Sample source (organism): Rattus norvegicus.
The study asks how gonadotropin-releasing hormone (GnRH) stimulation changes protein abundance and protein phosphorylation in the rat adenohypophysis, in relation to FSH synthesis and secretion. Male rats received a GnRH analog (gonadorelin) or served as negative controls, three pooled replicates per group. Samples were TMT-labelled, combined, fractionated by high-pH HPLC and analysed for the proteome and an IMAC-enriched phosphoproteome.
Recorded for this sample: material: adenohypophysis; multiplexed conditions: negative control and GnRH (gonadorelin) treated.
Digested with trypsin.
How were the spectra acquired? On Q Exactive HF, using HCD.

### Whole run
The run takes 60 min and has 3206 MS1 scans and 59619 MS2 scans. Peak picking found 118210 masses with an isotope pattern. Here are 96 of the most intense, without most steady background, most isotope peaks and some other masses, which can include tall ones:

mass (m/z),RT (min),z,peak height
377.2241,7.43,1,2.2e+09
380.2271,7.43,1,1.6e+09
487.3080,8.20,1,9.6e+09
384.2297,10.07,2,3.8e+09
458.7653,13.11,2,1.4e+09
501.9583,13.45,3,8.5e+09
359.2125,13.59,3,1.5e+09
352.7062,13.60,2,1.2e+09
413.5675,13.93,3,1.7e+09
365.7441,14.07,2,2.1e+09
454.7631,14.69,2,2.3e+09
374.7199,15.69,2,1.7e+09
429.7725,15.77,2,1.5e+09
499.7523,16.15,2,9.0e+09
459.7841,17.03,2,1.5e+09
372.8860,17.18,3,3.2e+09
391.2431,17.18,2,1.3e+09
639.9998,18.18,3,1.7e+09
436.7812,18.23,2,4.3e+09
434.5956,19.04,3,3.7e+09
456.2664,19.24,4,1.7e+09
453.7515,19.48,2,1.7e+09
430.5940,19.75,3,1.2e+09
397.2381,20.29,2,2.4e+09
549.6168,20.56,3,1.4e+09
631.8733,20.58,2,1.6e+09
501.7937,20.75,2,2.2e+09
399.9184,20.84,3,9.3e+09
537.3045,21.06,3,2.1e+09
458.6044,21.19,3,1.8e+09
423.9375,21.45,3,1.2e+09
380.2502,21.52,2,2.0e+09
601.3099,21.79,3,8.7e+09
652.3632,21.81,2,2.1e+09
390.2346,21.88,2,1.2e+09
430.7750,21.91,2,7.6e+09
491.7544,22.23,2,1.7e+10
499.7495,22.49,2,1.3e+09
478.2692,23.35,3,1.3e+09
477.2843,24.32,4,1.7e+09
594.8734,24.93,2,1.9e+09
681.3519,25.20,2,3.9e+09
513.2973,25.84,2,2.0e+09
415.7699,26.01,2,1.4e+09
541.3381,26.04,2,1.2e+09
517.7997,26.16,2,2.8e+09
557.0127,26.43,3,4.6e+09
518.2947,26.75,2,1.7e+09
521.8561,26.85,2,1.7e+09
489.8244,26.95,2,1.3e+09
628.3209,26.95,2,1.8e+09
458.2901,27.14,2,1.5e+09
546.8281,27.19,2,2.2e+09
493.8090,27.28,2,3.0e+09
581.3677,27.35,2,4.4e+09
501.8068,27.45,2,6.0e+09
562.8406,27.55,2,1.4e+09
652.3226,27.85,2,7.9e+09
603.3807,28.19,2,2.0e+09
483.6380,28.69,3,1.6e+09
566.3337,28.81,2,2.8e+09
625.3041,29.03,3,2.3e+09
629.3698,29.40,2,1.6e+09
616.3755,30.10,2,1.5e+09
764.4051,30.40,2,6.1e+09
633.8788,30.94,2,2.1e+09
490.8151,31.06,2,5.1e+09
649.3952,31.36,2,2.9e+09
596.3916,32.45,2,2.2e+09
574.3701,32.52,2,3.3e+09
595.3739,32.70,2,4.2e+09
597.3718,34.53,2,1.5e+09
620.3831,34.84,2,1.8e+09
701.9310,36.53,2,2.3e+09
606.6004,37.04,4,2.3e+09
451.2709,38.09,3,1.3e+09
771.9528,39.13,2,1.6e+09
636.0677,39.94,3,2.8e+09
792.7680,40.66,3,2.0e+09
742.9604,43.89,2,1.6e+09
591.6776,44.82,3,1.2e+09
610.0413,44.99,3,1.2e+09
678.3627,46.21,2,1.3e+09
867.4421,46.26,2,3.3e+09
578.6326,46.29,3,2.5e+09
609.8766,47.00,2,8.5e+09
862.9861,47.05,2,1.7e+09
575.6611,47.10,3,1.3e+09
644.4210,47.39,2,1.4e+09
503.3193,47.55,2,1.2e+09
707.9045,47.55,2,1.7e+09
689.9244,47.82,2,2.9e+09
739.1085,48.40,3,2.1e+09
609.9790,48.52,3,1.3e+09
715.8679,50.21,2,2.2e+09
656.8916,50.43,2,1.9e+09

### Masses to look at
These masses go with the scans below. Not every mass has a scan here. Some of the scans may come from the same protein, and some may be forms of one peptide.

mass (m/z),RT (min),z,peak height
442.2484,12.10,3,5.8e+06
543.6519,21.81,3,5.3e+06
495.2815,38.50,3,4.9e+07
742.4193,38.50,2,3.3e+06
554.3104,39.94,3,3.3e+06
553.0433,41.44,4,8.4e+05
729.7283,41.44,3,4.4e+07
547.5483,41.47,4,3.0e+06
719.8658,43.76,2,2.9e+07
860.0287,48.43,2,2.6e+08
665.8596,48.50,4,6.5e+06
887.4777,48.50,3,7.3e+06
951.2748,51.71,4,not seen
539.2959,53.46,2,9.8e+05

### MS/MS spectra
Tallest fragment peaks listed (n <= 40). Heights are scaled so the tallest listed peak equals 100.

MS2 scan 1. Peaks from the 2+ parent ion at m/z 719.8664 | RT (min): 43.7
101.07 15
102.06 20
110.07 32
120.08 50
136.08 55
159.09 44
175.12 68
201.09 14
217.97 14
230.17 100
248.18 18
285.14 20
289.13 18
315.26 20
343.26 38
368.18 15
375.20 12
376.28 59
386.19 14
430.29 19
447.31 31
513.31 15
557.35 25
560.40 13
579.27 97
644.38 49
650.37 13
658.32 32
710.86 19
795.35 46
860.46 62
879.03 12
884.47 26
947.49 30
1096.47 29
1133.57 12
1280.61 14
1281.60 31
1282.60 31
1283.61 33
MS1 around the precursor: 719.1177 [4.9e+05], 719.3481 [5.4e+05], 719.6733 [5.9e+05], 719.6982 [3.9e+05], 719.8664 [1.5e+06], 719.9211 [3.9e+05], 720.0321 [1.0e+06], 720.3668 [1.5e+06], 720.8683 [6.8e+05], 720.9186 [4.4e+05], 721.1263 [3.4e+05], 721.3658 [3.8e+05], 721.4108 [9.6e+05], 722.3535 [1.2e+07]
Proposed peptide: (tmt)-LSVDTDSWMR [almost certain]
From: Ig gamma-2C chain C region (P20762)
Fragment ions:
230.17 → intact tag
579.27 → y4
175.12 → y1
860.46 → b6
644.38 → b4
795.35 → y6
159.09 → imm(W)
343.26 → b1
947.49 → b7
1096.47 → y9
315.26 → a1
430.29 → b2
710.86 → precursor-18^2
289.13 → y2-17
1133.57 → b8
Probable co-eluting peptide: (tmt)-SLGYAYVNFQQPADAER/3 at m/z 720.03, with y3 375.20, b4 650.37, y6 658.32, b6 884.47

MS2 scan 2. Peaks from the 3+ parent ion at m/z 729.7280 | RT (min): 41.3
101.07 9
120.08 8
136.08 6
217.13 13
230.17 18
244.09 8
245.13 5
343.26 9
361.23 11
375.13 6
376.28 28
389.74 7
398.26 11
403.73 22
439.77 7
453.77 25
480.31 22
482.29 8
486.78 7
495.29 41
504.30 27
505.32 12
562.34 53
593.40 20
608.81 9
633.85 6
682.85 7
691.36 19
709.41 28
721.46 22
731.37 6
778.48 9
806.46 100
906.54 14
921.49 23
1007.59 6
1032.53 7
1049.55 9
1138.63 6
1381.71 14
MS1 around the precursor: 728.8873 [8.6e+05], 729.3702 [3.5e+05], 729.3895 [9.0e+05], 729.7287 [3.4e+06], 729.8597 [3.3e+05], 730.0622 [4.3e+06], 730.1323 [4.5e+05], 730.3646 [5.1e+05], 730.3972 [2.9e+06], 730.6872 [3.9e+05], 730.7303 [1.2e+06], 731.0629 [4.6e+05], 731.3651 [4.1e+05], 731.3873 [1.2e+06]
Proposed peptide: (tmt)-LHLQGQTMQDPFGEK(tmt) [almost certain]
From: Ubiquitin-conjugating enzyme E2 Z (Ube2z, Q3B7D1)
Fragment ions:
806.46 → y5
562.34 → y3
495.29 → b7-18^2
709.41 → y4
376.28 → y1
504.30 → b7^2
453.77 → b6^2
921.49 → y6
721.46 → b4
403.73 → y5^2
480.31 → b2
593.40 → b3
691.36 → b10^2
230.17 → intact tag
906.54 → b6
1381.71 → b10
217.13 → int(PF-28)
505.32 → y2
361.23 → b4^2
778.48 → b5
343.26 → b1
101.07 → imm(Q)
1049.55 → y7
120.08 → imm(F)
244.09 → int(QD)
1032.53 → y7-17
682.85 → b10-17^2
389.74 → b5^2
731.37 → b11-17^2
1007.59 → b7
1138.63 → b8
375.13 → int(MQD)
633.85 → b9^2
245.13 → int(PF)

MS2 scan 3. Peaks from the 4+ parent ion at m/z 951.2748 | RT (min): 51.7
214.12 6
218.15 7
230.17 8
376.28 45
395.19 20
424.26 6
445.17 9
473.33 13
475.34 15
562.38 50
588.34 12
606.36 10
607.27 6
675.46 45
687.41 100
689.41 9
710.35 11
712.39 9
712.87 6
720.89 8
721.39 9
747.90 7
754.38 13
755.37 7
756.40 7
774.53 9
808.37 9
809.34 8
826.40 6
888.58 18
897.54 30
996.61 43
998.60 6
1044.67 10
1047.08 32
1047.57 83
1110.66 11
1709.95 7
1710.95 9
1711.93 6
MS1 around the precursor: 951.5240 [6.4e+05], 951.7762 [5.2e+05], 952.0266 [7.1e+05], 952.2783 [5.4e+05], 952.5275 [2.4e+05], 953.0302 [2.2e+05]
Proposed peptide: (tmt)-MNIVPIVNTNDAVVPPAEPNSDLQGVNVISVK(tmt) [highly likely]
From: Delta-1-pyrroline-5-carboxylate synthase (Aldh18a1, A0A8I6AAN3)
Fragment ions:
687.41 → b4
562.38 → y3
675.46 → y4
376.28 → y1
996.61 → b7
1047.08 → y18^2
897.54 → b6
395.19 → int(PPAE)
888.58 → y6
475.34 → y2
588.34 → b3
1110.66 → b8
1044.67 → y8
1710.95 → b14 iso1
445.17 → int(NTND)
774.53 → y5
230.17 → intact tag
1709.95 → b14
424.26 → int(NIVP)
214.12 → int(VN)

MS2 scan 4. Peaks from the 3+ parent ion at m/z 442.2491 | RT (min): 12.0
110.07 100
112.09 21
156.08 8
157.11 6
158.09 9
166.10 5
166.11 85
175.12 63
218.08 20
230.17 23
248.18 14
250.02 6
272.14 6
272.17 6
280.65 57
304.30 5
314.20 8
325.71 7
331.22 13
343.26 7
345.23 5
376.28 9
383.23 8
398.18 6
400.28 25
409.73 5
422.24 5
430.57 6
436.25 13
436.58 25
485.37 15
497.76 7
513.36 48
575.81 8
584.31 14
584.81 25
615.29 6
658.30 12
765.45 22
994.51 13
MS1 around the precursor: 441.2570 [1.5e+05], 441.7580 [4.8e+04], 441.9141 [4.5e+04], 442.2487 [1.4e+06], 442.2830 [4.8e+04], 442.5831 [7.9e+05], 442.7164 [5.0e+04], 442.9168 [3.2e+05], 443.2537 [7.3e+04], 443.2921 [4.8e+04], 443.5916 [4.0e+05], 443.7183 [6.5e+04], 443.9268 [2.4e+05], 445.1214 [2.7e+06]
Proposed peptide: (tmt)-LGLHDNDRR [almost certain]
From: RNA-binding protein Luc7-like (Luc7l2, B2RYP6)
Fragment ions:
110.07 → imm(H)
166.11 → y2^2
175.12 → y1
280.65 → y4^2
513.36 → b3
400.28 → b2
436.58 → precursor-17^3
230.17 → intact tag
765.45 → b5
112.09 → imm(R-17)
485.37 → a3
436.25 → precursor-18^3
994.51 → b7
331.22 → y2
658.30 → y5-17
158.09 → y1-17
575.81 → b8^2
383.23 → b5^2
314.20 → y2-17
497.76 → b7^2
343.26 → b1
325.71 → b4^2
398.18 → y6-17^2
157.11 → y1-18
272.14 → y4-17^2

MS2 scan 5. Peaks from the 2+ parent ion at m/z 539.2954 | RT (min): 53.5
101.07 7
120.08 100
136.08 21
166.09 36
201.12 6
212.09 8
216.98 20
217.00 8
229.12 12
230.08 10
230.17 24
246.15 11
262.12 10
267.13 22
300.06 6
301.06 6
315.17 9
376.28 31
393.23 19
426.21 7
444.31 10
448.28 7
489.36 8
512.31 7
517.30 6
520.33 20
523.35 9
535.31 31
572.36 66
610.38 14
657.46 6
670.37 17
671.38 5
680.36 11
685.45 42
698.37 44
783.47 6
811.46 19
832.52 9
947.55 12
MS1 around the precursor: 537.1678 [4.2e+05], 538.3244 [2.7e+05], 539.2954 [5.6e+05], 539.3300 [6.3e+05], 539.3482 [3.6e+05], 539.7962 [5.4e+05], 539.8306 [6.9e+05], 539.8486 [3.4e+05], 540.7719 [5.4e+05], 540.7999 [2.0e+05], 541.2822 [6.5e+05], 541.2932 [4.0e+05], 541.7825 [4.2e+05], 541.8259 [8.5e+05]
Proposed peptide: (tmt)-FASYLTF [almost certain]
From: Delta-1-pyrroline-5-carboxylate synthase (Aldh18a1, A0A8I6AAN3)
Fragment ions:
120.08 → imm(F)
698.37 → b4
166.09 → y1
535.31 → b3
230.17 → intact tag
267.13 → y2
136.08 → imm(Y)
811.46 → b5
680.36 → b4-18
448.28 → b2
517.30 → b3-18
783.47 → a5

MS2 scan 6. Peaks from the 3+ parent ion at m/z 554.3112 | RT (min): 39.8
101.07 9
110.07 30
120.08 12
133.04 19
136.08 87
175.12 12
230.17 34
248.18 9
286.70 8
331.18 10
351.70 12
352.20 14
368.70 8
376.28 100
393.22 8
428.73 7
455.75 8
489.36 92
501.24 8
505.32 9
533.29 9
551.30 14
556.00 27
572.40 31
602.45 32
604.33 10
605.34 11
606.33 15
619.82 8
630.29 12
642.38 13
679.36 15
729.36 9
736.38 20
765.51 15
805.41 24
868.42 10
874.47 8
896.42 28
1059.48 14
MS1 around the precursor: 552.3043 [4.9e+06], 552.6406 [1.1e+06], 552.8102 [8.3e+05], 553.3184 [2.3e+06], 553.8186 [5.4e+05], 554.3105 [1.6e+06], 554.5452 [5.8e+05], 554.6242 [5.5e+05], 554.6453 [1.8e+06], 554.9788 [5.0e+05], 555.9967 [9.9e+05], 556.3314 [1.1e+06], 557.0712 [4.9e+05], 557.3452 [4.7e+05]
Proposed peptide: (tmt)-YGTQGC(cam)YLLK(tmt) [almost certain]
From: Trafficking protein particle complex subunit 8 (Trappc8, F1M9W9)
Fragment ions:
376.28 → y1
489.36 → y2
136.08 → imm(Y)
230.17 → intact tag
602.45 → y3
896.42 → b6
736.38 → b5
133.04 → imm(C(cam))
606.33 → y8^2
679.36 → b4
765.51 → y4
551.30 → b3
1059.48 → b7
868.42 → a6
533.29 → b3-18
101.07 → imm(Q)

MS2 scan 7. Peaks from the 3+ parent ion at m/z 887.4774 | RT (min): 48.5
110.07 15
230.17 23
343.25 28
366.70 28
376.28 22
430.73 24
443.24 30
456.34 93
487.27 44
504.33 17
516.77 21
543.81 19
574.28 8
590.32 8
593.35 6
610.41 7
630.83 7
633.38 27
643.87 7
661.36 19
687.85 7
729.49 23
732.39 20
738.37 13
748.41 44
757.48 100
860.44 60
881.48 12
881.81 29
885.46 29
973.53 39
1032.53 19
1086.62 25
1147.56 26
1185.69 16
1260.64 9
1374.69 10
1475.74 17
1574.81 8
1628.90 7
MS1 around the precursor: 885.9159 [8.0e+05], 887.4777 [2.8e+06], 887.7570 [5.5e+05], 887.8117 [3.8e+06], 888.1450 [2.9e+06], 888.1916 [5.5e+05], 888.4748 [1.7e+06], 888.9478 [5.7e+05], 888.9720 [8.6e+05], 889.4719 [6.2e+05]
Proposed peptide: (tmt)-SIC(cam)AAQILVTNLDFHDEQK(tmt) [almost certain]
From: Delta-1-pyrroline-5-carboxylate synthase (Aldh18a1, A0A8I6AAN3)
Fragment ions:
748.41 → y4
973.53 → b7
443.24 → y5^2
881.81 → precursor-17^3
885.46 → y5
633.38 → y3
1147.56 → y7
1086.62 → b8
230.17 → intact tag
376.28 → y1
516.77 → y6^2
732.39 → b5
1032.53 → y6
661.36 → b4
1475.74 → y10
504.33 → y2
1185.69 → b9
110.07 → imm(H)
738.37 → y10^2
1374.69 → y9
1260.64 → y8
574.28 → y7^2
590.32 → b3
1574.81 → y11
687.85 → y9^2
1628.90 → b13
630.83 → y8^2

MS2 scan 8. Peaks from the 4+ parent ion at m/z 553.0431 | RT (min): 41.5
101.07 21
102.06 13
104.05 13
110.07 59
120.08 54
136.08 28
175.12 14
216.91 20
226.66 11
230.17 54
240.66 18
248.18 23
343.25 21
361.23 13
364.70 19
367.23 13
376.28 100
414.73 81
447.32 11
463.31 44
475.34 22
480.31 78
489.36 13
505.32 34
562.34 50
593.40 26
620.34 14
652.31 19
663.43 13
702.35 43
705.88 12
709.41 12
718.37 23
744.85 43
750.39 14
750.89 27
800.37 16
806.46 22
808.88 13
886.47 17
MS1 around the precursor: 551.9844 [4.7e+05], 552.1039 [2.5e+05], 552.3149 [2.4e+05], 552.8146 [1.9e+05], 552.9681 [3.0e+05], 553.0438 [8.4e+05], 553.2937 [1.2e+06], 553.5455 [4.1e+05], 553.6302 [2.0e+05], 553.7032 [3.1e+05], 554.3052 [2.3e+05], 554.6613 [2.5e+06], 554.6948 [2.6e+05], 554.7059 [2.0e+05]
Against scan 2, the neutral mass is about 21.98 Da heavier. The peaks in common include scan 2's b2, b3, b4^2, y1, y2, y3, y4 and y5. Moved by the same mass, divided by the ion's charge: scan 2's b10^2 to 702.35.
Proposed peptide: (tmt)-LHLQGQTMQDPFGEK(tmt) with a sodium ion in place of a proton (+21.982 Da); the site is not settled [highly likely]
From: Ubiquitin-conjugating enzyme E2 Z (Ube2z, Q3B7D1)
Fragment ions:
376.28 → y1
480.31 → b2
110.07 → imm(H)
230.17 → intact tag
120.08 → imm(F)
562.34 → y3
744.85 → y11^2
702.35 → b10^2
505.32 → y2
593.40 → b3
806.46 → y5
343.25 → b1
101.07 → imm(Q)
652.31 → y9^2
240.66 → b2^2
800.37 → y12-17^2
361.23 → b4^2
104.05 → imm(M)
102.06 → imm(E)
808.88 → y12^2
709.41 → y4

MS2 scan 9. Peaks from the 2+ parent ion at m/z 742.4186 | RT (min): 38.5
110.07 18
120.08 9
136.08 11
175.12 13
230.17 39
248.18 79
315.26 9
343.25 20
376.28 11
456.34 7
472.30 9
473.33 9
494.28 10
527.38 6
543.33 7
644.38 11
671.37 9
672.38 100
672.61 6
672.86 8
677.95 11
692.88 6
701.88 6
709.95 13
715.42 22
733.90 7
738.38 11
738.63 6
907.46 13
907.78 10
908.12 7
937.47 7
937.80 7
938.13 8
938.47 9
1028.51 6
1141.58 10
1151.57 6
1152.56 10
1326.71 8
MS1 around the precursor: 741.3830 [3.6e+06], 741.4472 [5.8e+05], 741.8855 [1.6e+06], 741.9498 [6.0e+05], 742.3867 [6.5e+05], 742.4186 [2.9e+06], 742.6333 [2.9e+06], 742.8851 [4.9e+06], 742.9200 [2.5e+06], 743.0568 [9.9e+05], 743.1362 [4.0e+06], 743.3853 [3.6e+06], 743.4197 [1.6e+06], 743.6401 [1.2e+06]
Proposed peptide: (tmt)-ILAAALTEC(cam)HR [highly likely]
From: Ran GTPase-activating protein 1 (Rangap1, A0A0G2K5R3)
Fragment ions:
230.17 → intact tag
343.25 → b1
110.07 → imm(H)
175.12 → y1
1141.58 → y10
315.26 → a1
456.34 → b2
733.90 → precursor-17^2
1028.51 → y9
527.38 → b3

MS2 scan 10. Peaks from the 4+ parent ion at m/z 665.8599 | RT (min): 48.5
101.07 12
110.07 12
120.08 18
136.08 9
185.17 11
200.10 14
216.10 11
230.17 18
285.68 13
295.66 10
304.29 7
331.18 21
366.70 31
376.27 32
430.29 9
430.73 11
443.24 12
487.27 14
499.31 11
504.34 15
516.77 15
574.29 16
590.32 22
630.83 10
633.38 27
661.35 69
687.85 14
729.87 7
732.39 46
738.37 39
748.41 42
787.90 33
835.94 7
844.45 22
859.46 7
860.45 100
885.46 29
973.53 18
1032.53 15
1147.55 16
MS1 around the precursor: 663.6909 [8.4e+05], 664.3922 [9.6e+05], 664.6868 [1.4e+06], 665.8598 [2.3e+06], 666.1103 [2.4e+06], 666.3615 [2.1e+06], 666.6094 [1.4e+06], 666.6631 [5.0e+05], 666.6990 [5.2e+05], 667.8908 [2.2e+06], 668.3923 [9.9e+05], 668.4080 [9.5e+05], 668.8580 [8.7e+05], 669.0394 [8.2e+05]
The same neutral mass as scan 7, in a different charge state and at about the same time. Recurring here: that scan's y5^2, y6, y6^2, y7, y7^2, y8^2, y9^2 and y10^2.
Proposed peptide: (tmt)-SIC(cam)AAQILVTNLDFHDEQK(tmt) [almost certain]
From: Delta-1-pyrroline-5-carboxylate synthase (Aldh18a1, A0A8I6AAN3)
Fragment ions:
860.45 → b6
661.35 → b4
732.39 → b5
748.41 → y4
738.37 → y10^2
787.90 → y11^2
376.27 → y1
885.46 → y5
633.38 → y3
844.45 → y12^2
590.32 → b3
230.17 → intact tag
973.53 → b7
120.08 → imm(F)
1147.55 → y7
574.29 → y7^2
504.34 → y2
1032.53 → y6
516.77 → y6^2
200.10 → int(AQ)
687.85 → y9^2
101.07 → imm(Q)
443.24 → y5^2
110.07 → imm(H)
216.10 → int(TN)
630.83 → y8^2
430.29 → b2
729.87 → y10-17^2
835.94 → y12-17^2

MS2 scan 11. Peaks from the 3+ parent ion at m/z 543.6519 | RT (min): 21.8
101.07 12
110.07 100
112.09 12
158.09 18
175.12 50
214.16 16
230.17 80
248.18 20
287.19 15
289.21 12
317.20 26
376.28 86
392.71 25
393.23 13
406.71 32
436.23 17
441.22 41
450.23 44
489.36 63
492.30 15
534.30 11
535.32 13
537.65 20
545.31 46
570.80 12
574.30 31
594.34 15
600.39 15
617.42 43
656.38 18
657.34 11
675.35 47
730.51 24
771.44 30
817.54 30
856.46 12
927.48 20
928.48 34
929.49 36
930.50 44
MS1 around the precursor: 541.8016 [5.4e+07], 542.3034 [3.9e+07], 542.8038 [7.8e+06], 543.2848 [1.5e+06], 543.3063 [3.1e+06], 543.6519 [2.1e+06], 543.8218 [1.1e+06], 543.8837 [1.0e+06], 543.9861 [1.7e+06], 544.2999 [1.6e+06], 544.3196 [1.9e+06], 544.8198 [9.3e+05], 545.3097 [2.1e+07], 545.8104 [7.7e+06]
Proposed peptide: (tmt)-SQETHSLQLK(tmt) [almost certain]
From: Trafficking protein particle complex subunit 8 (Trappc8, F1M9W9)
Fragment ions:
110.07 → imm(H)
376.28 → y1
230.17 → intact tag
489.36 → y2
675.35 → b4
450.23 → b6^2
617.42 → y3
441.22 → b6-18^2
406.71 → b5^2
574.30 → b3
817.54 → y5
317.20 → b1
730.51 → y4
537.65 → precursor-18^3
600.39 → y3-17
570.80 → b8^2
101.07 → imm(Q)
289.21 → a1
657.34 → b4-18

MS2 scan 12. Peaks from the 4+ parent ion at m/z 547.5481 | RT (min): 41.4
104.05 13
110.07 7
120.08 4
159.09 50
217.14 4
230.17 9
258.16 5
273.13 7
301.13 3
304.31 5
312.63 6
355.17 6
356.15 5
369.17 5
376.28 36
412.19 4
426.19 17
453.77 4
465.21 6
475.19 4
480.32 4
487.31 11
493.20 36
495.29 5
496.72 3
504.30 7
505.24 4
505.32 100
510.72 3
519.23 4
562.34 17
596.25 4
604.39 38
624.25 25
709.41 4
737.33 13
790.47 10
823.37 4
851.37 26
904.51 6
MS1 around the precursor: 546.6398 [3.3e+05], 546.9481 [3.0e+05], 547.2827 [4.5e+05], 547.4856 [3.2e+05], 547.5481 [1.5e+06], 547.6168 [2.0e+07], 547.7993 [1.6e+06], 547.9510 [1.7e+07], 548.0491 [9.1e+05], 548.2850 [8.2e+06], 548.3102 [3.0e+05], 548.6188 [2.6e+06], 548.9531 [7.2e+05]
Same neutral mass as scan 2, at another charge and at about the same time. Shared peaks include scan 2's b2, b6^2, b7^2, y1, y2, y3 and y4.
Proposed peptide: (tmt)-LHLQGQTMQDPFGEK(tmt) [almost certain]
From: Ubiquitin-conjugating enzyme E2 Z (Ube2z, Q3B7D1)
Fragment ions:
505.32 → y2
376.28 → y1
562.34 → y3
104.05 → imm(M)
487.31 → y2-18
230.17 → intact tag
504.30 → b7^2
110.07 → imm(H)
495.29 → b7-18^2
480.32 → b2
120.08 → imm(F)
453.77 → b6^2
709.41 → y4

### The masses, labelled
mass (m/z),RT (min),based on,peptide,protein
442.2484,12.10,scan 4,(tmt)-LGLHDNDRR,Luc7l2
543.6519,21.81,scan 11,(tmt)-SQETHSLQLK(tmt),Trappc8
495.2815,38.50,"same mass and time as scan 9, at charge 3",(tmt)-ILAAALTEC(cam)HR,Rangap1
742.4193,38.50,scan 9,(tmt)-ILAAALTEC(cam)HR,Rangap1
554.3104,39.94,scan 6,(tmt)-YGTQGC(cam)YLLK(tmt),Trappc8
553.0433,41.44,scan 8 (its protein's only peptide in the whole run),(tmt)-LHLQGQTMQDPFGEK(tmt) + a sodium ion in place of a proton (+21.982 Da) (site open),Ube2z (rests on one peptide)
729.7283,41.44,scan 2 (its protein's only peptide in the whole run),(tmt)-LHLQGQTMQDPFGEK(tmt),Ube2z (rests on one peptide)
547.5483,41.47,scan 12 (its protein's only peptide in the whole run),(tmt)-LHLQGQTMQDPFGEK(tmt),Ube2z (rests on one peptide)
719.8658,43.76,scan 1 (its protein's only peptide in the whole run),(tmt)-LSVDTDSWMR,Ig gamma-2C chain C region (P20762) (rests on one peptide)
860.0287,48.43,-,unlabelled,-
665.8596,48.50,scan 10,(tmt)-SIC(cam)AAQILVTNLDFHDEQK(tmt),Aldh18a1
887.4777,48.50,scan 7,(tmt)-SIC(cam)AAQILVTNLDFHDEQK(tmt),Aldh18a1
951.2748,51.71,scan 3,(tmt)-MNIVPIVNTNDAVVPPAEPNSDLQGVNVISVK(tmt),Aldh18a1
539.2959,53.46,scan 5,(tmt)-FASYLTF,Aldh18a1

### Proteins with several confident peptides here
- Scans 3, 5, 7 and 10: 3 peptides of Delta-1-pyrroline-5-carboxylate synthase (Aldh18a1, A0A8I6AAN3). These scans cover residues 181-199, 213-244 and 650-656 of its 795 residues.
- Scans 6 and 11: 2 peptides of Trafficking protein particle complex subunit 8 (Trappc8, F1M9W9). These scans cover residues 218-227 and 1387-1396 of its 1440 residues.